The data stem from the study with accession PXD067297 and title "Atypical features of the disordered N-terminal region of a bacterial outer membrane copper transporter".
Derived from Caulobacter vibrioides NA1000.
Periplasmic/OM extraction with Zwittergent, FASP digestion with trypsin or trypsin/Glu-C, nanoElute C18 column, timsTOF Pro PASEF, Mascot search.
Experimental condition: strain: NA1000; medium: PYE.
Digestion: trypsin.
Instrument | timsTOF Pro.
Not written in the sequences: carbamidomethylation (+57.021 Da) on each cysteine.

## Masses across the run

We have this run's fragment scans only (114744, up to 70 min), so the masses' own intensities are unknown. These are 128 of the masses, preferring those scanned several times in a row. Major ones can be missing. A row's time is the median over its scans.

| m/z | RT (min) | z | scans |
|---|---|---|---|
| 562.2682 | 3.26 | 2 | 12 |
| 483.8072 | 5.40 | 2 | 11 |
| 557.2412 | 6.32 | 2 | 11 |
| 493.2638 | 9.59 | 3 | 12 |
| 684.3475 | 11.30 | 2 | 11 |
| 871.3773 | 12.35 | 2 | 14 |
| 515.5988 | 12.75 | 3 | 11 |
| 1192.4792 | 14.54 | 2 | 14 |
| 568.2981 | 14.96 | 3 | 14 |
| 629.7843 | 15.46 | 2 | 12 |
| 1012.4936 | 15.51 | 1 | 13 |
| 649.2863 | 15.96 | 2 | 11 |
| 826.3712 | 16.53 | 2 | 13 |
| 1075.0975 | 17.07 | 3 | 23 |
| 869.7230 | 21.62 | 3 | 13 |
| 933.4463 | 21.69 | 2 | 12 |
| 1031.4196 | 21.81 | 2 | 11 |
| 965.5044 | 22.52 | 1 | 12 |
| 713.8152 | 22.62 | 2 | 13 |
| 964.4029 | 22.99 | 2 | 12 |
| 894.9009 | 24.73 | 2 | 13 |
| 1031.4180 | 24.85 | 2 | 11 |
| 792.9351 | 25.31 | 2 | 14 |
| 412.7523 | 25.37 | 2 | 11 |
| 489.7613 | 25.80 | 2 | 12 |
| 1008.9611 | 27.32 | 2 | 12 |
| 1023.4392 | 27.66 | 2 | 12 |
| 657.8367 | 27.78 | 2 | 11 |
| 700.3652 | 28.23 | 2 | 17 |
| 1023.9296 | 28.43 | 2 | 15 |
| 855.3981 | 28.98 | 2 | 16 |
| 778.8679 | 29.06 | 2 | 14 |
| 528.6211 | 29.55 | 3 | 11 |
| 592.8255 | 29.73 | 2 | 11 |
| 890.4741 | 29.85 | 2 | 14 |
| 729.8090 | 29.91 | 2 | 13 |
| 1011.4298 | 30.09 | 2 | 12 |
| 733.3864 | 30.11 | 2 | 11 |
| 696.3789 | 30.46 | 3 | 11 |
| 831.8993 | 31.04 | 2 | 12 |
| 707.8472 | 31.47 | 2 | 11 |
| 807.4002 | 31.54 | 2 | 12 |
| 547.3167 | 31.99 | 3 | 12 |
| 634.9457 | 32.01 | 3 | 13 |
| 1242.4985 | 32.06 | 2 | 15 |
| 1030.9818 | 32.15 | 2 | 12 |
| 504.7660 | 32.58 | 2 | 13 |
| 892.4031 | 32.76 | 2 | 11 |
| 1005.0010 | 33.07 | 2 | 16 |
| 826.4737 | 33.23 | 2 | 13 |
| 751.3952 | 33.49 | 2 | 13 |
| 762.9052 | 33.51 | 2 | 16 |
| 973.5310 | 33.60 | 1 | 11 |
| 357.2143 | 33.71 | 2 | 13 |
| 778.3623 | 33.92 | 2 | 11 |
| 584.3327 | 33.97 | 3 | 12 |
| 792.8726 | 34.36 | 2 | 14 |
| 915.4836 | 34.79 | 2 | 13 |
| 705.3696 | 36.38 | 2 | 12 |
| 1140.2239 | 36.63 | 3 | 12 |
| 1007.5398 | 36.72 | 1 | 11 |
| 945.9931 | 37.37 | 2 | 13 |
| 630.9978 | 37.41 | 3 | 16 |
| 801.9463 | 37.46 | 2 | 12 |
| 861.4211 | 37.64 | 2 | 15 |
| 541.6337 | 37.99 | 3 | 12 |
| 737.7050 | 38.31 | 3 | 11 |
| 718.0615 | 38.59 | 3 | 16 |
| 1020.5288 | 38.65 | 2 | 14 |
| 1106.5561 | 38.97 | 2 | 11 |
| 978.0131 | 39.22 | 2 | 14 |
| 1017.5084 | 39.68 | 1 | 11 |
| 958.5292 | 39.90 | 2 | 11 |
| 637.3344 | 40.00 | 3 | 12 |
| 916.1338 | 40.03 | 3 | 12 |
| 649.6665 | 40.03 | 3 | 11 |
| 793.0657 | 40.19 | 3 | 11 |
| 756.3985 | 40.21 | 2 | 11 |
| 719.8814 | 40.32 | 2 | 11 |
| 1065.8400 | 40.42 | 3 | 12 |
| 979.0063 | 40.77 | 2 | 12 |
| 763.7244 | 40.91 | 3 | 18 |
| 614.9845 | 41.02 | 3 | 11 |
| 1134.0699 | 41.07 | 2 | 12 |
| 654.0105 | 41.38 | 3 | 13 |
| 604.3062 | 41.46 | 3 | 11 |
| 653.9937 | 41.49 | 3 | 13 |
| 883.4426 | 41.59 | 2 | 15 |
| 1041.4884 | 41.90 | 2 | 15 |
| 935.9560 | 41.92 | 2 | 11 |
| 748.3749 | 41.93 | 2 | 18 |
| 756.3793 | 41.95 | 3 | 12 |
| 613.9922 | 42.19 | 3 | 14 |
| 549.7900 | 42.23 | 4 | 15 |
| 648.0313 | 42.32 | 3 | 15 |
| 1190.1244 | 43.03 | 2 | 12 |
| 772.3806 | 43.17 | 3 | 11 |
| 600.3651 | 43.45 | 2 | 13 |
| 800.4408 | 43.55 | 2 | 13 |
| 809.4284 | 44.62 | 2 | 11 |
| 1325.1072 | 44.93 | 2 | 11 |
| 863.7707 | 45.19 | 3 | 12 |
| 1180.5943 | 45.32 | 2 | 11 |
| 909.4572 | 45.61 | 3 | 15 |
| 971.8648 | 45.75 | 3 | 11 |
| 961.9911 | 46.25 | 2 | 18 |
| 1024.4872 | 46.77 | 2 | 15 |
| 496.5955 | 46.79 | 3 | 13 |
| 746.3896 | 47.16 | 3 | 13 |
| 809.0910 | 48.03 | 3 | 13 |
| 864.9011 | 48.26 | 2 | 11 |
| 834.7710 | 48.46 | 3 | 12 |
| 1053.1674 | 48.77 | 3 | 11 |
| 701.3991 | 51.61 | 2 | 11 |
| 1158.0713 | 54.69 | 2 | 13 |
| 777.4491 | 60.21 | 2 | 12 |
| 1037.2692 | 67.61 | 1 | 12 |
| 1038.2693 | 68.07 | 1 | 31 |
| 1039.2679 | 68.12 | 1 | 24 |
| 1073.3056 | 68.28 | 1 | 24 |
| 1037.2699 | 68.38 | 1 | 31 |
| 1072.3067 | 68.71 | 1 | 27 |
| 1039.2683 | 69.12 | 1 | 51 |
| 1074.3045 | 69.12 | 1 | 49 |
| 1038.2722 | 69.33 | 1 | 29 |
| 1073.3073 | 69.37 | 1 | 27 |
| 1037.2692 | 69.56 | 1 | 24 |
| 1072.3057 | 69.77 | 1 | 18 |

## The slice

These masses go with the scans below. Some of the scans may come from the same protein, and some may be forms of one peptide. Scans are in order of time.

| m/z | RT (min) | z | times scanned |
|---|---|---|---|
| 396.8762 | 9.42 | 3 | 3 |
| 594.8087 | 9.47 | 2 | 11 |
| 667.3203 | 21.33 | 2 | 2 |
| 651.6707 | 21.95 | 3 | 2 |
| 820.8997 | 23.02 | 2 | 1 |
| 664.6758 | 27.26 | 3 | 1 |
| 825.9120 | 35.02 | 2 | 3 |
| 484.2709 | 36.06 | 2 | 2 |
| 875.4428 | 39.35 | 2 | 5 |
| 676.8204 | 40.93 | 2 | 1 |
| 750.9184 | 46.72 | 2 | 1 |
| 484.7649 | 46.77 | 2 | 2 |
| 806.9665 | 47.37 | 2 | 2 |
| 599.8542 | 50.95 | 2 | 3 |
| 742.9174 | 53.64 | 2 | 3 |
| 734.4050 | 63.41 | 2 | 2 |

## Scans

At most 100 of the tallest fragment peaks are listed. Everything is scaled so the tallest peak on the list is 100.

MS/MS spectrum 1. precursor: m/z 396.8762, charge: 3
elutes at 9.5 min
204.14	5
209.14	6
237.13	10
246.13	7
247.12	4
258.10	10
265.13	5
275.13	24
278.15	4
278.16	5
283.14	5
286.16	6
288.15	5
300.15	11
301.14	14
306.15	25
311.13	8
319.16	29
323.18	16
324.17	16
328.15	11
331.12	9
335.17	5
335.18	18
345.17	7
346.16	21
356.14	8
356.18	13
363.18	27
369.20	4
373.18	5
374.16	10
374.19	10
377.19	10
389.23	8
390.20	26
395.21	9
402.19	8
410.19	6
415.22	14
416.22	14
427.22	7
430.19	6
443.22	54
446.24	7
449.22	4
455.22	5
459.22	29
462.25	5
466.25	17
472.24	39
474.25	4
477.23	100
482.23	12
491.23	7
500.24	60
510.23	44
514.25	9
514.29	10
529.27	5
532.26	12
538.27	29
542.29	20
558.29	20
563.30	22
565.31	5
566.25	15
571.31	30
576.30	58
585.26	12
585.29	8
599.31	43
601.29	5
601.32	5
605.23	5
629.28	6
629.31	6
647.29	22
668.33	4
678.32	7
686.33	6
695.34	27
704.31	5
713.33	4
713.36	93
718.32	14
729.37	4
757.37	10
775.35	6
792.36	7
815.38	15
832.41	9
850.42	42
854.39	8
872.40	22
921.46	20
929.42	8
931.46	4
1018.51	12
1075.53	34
Matched peaks: y2 +GK 204.14, y3 +D 319.16, y4 +A 390.20, y5 +S 477.23, y6 +V 576.30, y7 +H 713.36, y8 +H 850.42, y9 +A 921.46, y10 +P 1018.51, y11 +G 1075.53, y11^2 538.27, y4-NH3 373.18, y5-H2O 459.22, y6-H2O 558.29, y7-H2O 695.34, y8-H2O 832.41, y11-H2O^2 529.27, int. PAH 306.15, int. HVS 324.17, int. SADG 331.12, int. AHH 346.16, int. GPAH 363.18, int. HHV 374.19, int. HVSA 395.21, int. PAHH 443.22, int. PAHHV 542.29
Likeliest peptide: IGPAHHVSADGK - confident, 99%
Source protein: NADH-quinone oxidoreductase chain E (nuoE, A0A0H3C808)

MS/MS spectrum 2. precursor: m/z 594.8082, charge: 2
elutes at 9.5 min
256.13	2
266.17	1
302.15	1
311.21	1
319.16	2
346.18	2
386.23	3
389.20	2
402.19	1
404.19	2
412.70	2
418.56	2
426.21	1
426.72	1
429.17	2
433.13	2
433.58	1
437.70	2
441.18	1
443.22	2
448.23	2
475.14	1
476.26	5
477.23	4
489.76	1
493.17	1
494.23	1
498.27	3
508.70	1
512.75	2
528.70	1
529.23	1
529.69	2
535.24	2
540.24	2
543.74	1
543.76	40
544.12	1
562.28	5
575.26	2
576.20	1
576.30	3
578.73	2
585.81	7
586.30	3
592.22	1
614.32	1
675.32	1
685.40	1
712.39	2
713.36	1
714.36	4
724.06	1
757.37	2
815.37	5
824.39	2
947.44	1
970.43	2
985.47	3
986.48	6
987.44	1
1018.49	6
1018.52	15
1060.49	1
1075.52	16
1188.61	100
Same neutral mass as scan 1, at another charge and at about the same time. Shared peaks include scan 1's y3, y5, y6, y7, y10 and y11.
Matched peaks: y3 +DGK 319.16, y5 +SA 477.23, y6 +V 576.30, y7 +H 713.36, y10 +PAH 1018.52, y11 +G 1075.52, b5 476.26, b7 +HV 712.39, b10 +SAD 985.47, b9-H2O^2 426.72, b11-H2O^2 512.75, precursor-H2O^2 585.81, precursor-NH3^2 586.30, precursor 1188.61, int. PAHH 443.22
Likeliest peptide: IGPAHHVSADGK - confident, 99%
Source protein: NADH-quinone oxidoreductase chain E (nuoE, A0A0H3C808)

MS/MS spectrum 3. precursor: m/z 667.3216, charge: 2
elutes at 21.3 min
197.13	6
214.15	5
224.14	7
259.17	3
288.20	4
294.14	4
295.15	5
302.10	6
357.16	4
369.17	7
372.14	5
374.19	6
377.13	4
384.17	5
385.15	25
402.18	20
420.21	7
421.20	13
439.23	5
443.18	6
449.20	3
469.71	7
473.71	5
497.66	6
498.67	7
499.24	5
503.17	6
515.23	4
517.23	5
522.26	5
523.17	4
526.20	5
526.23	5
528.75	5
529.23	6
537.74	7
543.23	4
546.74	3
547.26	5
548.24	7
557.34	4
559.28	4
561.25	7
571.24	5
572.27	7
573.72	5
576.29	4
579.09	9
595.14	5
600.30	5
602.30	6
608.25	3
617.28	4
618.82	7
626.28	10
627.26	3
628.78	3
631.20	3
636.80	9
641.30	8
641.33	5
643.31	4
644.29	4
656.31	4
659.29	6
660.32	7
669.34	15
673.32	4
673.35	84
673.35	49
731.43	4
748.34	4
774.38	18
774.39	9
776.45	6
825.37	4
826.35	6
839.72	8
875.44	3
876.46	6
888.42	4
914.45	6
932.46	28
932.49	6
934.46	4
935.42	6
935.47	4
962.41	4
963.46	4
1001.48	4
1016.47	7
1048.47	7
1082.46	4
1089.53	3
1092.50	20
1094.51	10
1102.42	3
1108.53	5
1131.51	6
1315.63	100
Matched peaks: y2 +LR 288.20, y4 +CQ 576.29, y5 +P 673.35, y6 +T 774.39, y7 +T 875.44, y8 +G 932.46, y9 +C 1092.50, y9^2 546.74, b3 +QLC 402.18, y5-NH3 656.31, y8-H2O 914.45, y9-H2O^2 537.74, b2-H2O 224.14, b3-H2O 384.17, b3-NH3 385.15, b5-NH3 543.23, a2 214.15, a3 374.19, int. PCQL 499.24
Likeliest peptide: QLCGTTPCQLR - confident, 99%
Source protein: NADH-quinone oxidoreductase chain E (nuoE, A0A0H3C808)

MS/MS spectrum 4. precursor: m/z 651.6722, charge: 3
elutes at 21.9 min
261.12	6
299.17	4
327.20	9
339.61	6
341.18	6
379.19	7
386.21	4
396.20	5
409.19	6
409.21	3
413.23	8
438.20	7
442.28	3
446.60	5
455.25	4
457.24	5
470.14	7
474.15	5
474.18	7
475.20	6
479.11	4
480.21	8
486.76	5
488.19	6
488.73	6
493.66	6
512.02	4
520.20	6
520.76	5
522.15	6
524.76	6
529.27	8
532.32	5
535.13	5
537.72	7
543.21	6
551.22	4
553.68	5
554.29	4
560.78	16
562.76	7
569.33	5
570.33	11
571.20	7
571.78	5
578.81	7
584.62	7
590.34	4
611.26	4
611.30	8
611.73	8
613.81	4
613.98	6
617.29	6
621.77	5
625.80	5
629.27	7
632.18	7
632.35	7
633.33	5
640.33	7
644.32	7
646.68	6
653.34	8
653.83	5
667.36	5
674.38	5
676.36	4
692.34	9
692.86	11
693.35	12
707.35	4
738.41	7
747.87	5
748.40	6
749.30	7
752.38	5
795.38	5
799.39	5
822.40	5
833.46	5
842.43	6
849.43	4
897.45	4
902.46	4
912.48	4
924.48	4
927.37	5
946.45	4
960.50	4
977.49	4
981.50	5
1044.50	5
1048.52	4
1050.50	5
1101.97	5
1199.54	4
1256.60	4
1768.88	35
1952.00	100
Matched peaks: y6 676.36, y9 +AFS 981.50, y13^2 692.34, y16 +KEQ 1768.88, y17^3 +A 613.98, b5 570.33, b7 +PA 738.41, b8^2 +S 413.23, b9^2 +F 486.76, y14-NH3^2 747.87, b14-NH3^2 752.38
Likeliest peptide: LAKEQPASFAFSKDSQAK - probable, 90%
Source protein: NADH-quinone oxidoreductase chain E (nuoE, A0A0H3C808)

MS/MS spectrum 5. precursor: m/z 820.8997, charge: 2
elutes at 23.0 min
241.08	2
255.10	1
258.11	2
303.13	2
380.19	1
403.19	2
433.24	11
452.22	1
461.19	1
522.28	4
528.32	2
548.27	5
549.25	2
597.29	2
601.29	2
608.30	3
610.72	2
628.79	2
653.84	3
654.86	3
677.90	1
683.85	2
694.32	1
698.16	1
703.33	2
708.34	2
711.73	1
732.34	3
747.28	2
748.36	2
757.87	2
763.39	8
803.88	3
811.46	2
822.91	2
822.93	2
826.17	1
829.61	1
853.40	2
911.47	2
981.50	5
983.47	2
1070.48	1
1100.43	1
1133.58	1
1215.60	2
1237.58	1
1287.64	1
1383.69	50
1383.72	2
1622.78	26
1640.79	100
Matched peaks: y4 433.24, y5 +D 548.27, y7 +SK 763.39, y9 +AF 981.50, y11 +SF 1215.60, y11^2 608.30, y13 +PA 1383.69, b2 +EQ 258.11, y13-NH3^2 683.85, b13-H2O^2 703.33, precursor 1640.79
Likeliest peptide: EQPASFAFSKDSQAK - probable, 90%
Source protein: NADH-quinone oxidoreductase chain E (nuoE, A0A0H3C808)

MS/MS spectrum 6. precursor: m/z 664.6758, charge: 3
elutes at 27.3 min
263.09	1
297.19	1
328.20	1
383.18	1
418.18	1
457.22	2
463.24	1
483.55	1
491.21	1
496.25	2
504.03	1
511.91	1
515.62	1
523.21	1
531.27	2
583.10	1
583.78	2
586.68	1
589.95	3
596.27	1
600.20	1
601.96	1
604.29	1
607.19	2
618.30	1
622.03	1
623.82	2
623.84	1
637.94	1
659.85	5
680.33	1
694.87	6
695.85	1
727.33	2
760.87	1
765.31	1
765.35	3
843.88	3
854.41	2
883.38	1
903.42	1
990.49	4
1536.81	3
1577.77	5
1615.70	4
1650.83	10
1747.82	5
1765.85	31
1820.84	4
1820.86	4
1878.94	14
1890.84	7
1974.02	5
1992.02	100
Matched peaks: y7 765.35, y7^2 383.18, y9 +PK 990.49, y10^2 +A 531.27, y12^2 +GK 623.84, y14^2 +AA 694.87, y16 +DF 1650.83, y17 +D 1765.85, y18 +L 1878.94, b4 457.22, b5 +F 604.29, y17-H2O 1747.82, precursor 1992.02, int. KAP 297.19, int. AAGK 328.20, int. LDDF 491.21
Likeliest peptide: ILDDFAAGKAPKPGSYEGR - confident, 99%
Source protein: NADH-quinone oxidoreductase chain E (nuoE, A0A0H3C808)

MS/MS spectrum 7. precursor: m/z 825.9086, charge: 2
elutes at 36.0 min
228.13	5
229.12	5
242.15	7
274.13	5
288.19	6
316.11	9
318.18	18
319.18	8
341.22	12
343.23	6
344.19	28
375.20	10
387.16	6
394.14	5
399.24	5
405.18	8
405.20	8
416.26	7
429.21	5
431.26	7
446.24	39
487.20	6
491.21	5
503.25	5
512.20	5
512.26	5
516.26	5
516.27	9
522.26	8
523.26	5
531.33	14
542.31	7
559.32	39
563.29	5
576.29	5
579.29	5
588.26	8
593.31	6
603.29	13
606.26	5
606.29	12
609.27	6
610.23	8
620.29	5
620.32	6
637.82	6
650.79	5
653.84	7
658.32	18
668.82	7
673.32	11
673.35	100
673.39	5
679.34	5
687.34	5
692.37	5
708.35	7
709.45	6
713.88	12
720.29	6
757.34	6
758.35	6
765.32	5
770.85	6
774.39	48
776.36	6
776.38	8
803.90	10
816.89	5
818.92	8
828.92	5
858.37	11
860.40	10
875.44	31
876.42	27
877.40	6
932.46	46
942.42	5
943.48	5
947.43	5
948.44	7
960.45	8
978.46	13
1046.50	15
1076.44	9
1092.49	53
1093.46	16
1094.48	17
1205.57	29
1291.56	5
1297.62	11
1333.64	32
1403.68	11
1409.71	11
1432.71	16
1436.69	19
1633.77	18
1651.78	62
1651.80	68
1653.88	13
Relative to scan 3, the neutral mass is about 317.17 Da heavier. The peaks in common include scan 3's y4, y5, y6, y7, y8 and y9.
Matched peaks: y3 +QLR 416.26, y4 +C 576.29, y5 +P 673.35, y6 +T 774.39, y7 +T 875.44, y8 +G 932.46, y9 +C 1092.49, y10 +L 1205.57, y10^2 603.29, y11 +Q 1333.64, y12 +V 1432.71, b3 +AFV 318.18, b4 +Q 446.24, b5 +L 559.32, b7 +CG 776.38, b9 +TT 978.46, y3-NH3 399.24, y11-H2O^2 658.32, y12-NH3^2 708.35, b4-NH3 429.21, b5-NH3 542.31, b8-NH3 860.40, b9-H2O 960.45, a5 531.33, precursor-H2O^2 816.89, int. QL 242.15, int. VQL 341.22, int. FVQ 375.20, int. TPCQ 487.20
Likeliest peptide: AFVQLCGTTPCQLR - confident, 99%
Source protein: NADH-quinone oxidoreductase chain E (nuoE, A0A0H3C808)

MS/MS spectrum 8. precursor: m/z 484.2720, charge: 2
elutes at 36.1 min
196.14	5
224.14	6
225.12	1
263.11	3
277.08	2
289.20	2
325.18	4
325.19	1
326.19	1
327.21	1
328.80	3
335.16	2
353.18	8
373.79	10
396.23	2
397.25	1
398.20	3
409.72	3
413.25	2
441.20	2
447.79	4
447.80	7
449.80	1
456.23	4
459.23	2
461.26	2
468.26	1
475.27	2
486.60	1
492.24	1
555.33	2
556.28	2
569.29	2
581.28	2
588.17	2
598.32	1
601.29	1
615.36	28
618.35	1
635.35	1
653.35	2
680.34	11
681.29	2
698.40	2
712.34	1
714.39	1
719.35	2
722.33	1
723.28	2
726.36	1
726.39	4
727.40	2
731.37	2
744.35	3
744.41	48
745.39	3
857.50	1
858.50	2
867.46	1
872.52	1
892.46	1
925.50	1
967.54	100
Matched peaks: no ion series assigned
Likeliest peptide: none found

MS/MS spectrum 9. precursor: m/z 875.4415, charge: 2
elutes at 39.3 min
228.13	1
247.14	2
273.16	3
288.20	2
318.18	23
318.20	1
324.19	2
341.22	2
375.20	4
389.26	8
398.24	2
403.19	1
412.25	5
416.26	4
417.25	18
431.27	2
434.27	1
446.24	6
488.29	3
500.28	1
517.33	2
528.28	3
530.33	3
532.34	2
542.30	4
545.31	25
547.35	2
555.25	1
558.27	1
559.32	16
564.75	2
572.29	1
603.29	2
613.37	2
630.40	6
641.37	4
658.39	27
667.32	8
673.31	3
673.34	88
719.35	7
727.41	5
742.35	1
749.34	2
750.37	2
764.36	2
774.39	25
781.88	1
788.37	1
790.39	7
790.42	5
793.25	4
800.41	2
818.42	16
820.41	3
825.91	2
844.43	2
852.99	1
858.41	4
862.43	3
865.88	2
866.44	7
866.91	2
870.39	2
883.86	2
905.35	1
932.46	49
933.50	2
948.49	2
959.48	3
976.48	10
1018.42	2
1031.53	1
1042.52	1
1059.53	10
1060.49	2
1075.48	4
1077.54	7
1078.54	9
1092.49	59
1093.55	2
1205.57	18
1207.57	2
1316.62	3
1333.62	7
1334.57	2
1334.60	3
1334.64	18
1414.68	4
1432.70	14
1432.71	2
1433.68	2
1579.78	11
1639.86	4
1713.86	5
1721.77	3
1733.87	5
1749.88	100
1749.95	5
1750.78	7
Compared with scan 7, the neutral mass is about 99.07 Da heavier. Recurring here: that scan's y5, y6, y8, y9, y10, y10^2, y11 and y12. Shifted by that mass: that scan's b3 to 417.25 (b4 here), b4 to 545.31 (b5 here), b5 to 658.39 (b6 here), b9 to 1077.54 (b10 here).
Matched peaks: y2 +LR 288.20, y3 +Q 416.26, y5 +PC 673.34, y6 +T 774.39, y8 +GT 932.46, y9 +C 1092.49, y10 +L 1205.57, y10^2 603.29, y11 +Q 1333.62, y11^2 667.32, y12 +V 1432.70, y13 +F 1579.78, y13^2 790.39, y14^2 +A 825.91, b3 +VAF 318.18, b4 +V 417.25, b5 +Q 545.31, b6 +L 658.39, b7 +C 818.42, b9 +GT 976.48, b10 +T 1077.54, b12 +PC 1334.64, y9-NH3 1075.48, y12-H2O 1414.68, y13-NH3^2 781.88, b5-NH3 528.28, b6-NH3 641.37, b7-H2O 800.41, b8-NH3 858.41, b9-NH3 959.48, b10-H2O 1059.53, b12-H2O 1316.62, a4 389.26, a6 630.40, a9 948.49, precursor-H2O^2 866.44, precursor-NH3^2 866.91, precursor 1749.88, int. VQL 341.22, int. FVQ 375.20, int. FVQL 488.29
Likeliest peptide: VAFVQLCGTTPCQLR - confident, 99%
Source protein: NADH-quinone oxidoreductase chain E (nuoE, A0A0H3C808)

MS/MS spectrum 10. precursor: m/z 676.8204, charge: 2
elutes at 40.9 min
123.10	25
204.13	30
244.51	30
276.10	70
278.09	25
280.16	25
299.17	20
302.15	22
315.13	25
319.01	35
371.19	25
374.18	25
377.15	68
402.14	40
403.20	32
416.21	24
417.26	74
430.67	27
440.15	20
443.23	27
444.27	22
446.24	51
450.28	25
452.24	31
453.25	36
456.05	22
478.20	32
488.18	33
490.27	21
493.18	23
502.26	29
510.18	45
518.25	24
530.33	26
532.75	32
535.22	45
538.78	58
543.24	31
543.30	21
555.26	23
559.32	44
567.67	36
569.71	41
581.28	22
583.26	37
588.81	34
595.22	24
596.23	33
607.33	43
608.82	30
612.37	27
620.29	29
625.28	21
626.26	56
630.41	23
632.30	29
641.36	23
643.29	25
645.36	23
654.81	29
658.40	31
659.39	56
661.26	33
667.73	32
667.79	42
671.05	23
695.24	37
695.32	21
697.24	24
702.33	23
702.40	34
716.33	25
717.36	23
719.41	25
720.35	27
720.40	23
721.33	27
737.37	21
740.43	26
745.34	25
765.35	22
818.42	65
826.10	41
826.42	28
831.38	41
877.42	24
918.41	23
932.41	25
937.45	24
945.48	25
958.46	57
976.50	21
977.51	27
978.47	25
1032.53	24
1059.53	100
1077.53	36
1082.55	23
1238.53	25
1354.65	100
Against scan 9, this peptide measures about 397.24 Da lighter. Recurring here: scan 9's b4, b6, b7, b9 and b10. Shifted by that mass: scan 9's y5 to 276.10 (y2 here), y6 to 377.15 (y3 here), y8 to 535.22 (y5 here), y9 to 695.24 (y6 here).
Matched peaks: y2 +PC 276.10, y3 +T 377.15, y4 +T 478.20, y5 +G 535.22, y6 +C 695.24, b4 417.26, b6 +QL 658.40, b7 +C 818.42, b9 +GT 976.50, b10 +T 1077.53, b6-NH3 641.36, b10-H2O 1059.53
Likeliest peptide: VAFVQLCGTTPC - confident, 99%
Source protein: NADH-quinone oxidoreductase chain E (nuoE, A0A0H3C808)

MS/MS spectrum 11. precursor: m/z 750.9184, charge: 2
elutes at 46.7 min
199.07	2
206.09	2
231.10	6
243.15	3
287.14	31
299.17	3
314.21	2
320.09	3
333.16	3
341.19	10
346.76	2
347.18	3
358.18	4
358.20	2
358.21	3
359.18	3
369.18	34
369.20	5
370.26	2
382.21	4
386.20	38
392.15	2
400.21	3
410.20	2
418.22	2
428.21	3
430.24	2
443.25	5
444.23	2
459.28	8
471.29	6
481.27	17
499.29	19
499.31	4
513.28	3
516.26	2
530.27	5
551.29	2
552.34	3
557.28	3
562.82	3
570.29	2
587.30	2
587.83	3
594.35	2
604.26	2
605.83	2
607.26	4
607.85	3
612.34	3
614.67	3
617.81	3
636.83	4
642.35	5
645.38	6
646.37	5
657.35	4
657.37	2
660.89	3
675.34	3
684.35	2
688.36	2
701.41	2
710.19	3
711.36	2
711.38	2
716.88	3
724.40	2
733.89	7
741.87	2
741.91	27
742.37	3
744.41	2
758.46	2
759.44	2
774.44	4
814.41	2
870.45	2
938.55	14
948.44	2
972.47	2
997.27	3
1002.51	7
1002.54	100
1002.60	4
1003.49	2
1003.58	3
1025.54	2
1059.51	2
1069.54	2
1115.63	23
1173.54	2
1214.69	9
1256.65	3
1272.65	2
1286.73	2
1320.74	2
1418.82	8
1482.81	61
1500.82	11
Matched peaks: y4 459.28, y5 +W 645.38, y6 +L 758.46, y8 +PM(+15.99) 1002.54, y9 +I 1115.63, y10 +V 1214.69, y10^2 607.85, b3 +QSA 287.14, b4 +V 386.20, b5 +I 499.29, y8-CH4SO 938.55, b2-NH3 199.07, b4-NH3 369.18, a5 471.29, precursor-H2O^2 741.91, precursor 1500.82
Likeliest peptide: QSAVIPM(+15.99)LWLAQK - confident, 98%
Source protein: NADH-quinone oxidoreductase chain E (nuoE, A0A0H3C808)

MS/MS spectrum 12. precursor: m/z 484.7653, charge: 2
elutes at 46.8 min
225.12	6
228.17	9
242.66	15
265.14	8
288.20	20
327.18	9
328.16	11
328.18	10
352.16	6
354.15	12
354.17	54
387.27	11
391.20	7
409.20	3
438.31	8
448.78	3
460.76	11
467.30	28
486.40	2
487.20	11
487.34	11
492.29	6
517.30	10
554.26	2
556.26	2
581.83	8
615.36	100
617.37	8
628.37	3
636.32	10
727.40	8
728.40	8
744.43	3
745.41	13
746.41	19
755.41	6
Matched peaks: y2 +IR 288.20, y3 +V 387.27, y4^2 +P 242.66, y5 +M 615.36, b2 +(-17.03)-QL 225.12, b3 +E 354.17, y4-NH3 467.30
Likeliest peptide: (-17.03)-QLEMPVIR - confident, 99%
Source protein: NADH-quinone oxidoreductase chain E (nuoE, A0A0H3C808)

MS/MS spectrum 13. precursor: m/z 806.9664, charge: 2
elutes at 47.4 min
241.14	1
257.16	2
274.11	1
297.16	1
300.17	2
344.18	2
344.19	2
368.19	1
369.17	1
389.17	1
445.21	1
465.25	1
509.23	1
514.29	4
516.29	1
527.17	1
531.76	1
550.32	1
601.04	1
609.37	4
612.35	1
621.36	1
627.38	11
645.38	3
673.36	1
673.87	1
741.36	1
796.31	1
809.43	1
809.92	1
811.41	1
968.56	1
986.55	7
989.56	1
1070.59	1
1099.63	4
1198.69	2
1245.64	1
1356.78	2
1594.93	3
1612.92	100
Matched peaks: y5 645.38, y8 +PML 986.55, y9 +I 1099.63, y9^2 550.32, y10 +V 1198.69, y12 +SA 1356.78, b2 +KQ 257.16, b3 +S 344.19, b5 +AV 514.29, b6 +I 627.38, b9 +PML 968.56, b6-H2O 609.37, precursor 1612.92
Likeliest peptide: KQSAVIPMLWLAQK - probable, 90%
Source protein: NADH-quinone oxidoreductase chain E (nuoE, A0A0H3C808)

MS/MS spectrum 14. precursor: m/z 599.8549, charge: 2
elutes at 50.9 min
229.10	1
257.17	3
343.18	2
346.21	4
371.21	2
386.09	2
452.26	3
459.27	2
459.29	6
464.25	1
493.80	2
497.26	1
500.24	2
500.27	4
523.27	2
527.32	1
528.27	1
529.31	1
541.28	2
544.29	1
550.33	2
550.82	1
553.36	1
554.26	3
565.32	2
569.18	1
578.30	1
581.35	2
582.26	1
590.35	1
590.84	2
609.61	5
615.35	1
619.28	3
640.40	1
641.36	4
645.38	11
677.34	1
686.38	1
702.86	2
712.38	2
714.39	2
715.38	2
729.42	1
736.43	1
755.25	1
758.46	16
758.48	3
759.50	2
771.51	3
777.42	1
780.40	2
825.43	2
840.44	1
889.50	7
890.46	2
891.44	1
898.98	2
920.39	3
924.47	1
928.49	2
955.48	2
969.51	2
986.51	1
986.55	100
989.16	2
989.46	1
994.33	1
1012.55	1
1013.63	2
Relative to scan 13, the neutral mass is about 414.22 Da lighter. The peaks in common include that scan's y5, y8 and y9^2.
Matched peaks: y3 +AQK 346.21, y4 +L 459.29, y5 +W 645.38, y6 +L 758.46, y7 +M 889.50, y8 +P 986.55, y9^2 +I 550.33, y6-NH3^2 371.21, y8-NH3 969.51, precursor-H2O^2 590.84, int. PM 229.10, int. MLWL 544.29, int. PMLWLA 712.38
Likeliest peptide: VIPMLWLAQK - confident, 99%
Source protein: NADH-quinone oxidoreductase chain E (nuoE, A0A0H3C808)

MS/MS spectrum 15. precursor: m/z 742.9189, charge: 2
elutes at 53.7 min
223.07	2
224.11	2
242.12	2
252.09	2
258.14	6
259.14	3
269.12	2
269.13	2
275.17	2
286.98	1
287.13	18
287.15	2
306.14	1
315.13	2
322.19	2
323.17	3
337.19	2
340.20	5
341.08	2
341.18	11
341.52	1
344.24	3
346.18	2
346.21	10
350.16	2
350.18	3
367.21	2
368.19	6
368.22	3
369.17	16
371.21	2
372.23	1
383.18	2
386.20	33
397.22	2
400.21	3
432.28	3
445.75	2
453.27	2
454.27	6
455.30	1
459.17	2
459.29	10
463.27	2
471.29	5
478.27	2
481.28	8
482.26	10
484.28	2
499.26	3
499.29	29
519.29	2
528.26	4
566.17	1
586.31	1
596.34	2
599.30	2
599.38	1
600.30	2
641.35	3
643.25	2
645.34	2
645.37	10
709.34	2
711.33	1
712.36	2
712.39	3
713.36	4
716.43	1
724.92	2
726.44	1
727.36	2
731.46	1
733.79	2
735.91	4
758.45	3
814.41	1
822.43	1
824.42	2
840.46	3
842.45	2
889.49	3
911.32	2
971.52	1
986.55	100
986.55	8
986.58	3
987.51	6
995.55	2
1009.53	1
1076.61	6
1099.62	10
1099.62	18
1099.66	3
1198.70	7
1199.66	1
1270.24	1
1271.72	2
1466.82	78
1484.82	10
Against scan 11, the neutral mass is about 16.00 Da lighter. Shared peaks include scan 11's b3, b4, b5, y4, y5 and y6. Moved by the same mass: that scan's y8 to 986.55, y9 to 1099.62, y10 to 1198.70.
Matched peaks: y2 +QK 275.17, y3 +A 346.21, y4 +L 459.29, y5 +W 645.37, y6 +L 758.45, y7 +M 889.49, y8 +P 986.55, y9 +I 1099.62, y10 +V 1198.70, b3 +QSA 287.13, b4 +V 386.20, b5 +I 499.29, b6 +P 596.34, b8 +ML 840.46, y2-NH3 258.14, b3-H2O 269.13, b4-H2O 368.19, b4-NH3 369.17, b5-H2O 481.28, b5-NH3 482.26, b9-NH3 1009.53, a3 259.14, a5 471.29, precursor 1484.82, int. WLA 371.21, int. PMLWL 641.35, int. PMLWLA 712.39
Likeliest peptide: QSAVIPMLWLAQK - confident, 99%
Source protein: NADH-quinone oxidoreductase chain E (nuoE, A0A0H3C808)

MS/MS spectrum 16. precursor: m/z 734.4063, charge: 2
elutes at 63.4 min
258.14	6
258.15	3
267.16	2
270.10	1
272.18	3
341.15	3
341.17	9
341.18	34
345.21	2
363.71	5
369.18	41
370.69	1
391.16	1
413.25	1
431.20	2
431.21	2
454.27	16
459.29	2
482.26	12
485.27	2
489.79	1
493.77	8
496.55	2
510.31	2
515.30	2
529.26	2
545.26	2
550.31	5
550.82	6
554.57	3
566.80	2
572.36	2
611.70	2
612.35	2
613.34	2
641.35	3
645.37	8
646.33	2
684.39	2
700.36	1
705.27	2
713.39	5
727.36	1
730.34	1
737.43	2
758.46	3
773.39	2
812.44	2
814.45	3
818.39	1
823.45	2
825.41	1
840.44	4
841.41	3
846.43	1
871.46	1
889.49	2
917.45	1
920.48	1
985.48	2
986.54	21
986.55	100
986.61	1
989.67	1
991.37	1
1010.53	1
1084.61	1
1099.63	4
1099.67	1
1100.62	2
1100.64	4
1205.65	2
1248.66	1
Against scan 15, the neutral mass is about 17.03 Da lighter. Shared peaks include scan 15's y4, y5, y6, y7, y8 and y9. Moved by the same mass: that scan's b3 to 270.10, b4 to 369.18, b5 to 482.26.
Matched peaks: y4 459.29, y5 +W 645.37, y6 +L 758.46, y7 +M 889.49, y8 +P 986.55, y8^2 493.77, y9 +I 1099.63, b3 +(-17.03)-QSA 270.10, b4 +V 369.18, b5 +I 482.26, y2-NH3 258.15, y8-NH3^2 485.27, a4 341.18, a5 454.27, int. LWL 413.25, y9 isotope 1100.64
Likeliest peptide: (-17.03)-QSAVIPMLWLAQK - confident, 99%
Source protein: NADH-quinone oxidoreductase chain E (nuoE, A0A0H3C808)

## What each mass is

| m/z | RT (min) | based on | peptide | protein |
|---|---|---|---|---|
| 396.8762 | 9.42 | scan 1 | IGPAHHVSADGK | nuoE |
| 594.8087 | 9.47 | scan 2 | IGPAHHVSADGK | nuoE |
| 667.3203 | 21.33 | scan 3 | QLCGTTPCQLR | nuoE |
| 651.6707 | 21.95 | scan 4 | LAKEQPASFAFSKDSQAK | nuoE |
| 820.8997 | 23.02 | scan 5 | EQPASFAFSKDSQAK | nuoE |
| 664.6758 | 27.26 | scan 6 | ILDDFAAGKAPKPGSYEGR | nuoE |
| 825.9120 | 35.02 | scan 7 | AFVQLCGTTPCQLR | nuoE |
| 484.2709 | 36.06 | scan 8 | unknown | - |
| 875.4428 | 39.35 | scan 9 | VAFVQLCGTTPCQLR | nuoE |
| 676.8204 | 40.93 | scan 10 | VAFVQLCGTTPC | nuoE |
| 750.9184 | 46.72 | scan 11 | QSAVIPM(+15.99)LWLAQK | nuoE |
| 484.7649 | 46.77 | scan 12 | (-17.03)-QLEMPVIR | nuoE |
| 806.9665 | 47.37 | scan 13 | KQSAVIPMLWLAQK | nuoE |
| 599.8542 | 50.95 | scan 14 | VIPMLWLAQK | nuoE |
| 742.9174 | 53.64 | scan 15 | QSAVIPMLWLAQK | nuoE |
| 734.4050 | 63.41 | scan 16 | (-17.03)-QSAVIPMLWLAQK | nuoE |

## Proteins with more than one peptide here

- Scans 1, 2, 3, 4, 5, 6, 7, 9, 10, 11, 12, 13, 14, 15 and 16: 12 peptides of NADH-quinone oxidoreductase chain E (nuoE, A0A0H3C808). These scans cover residues 6-23, 36-49, 65-72, 91-105, 118-129 and 165-183 of its 228 residues.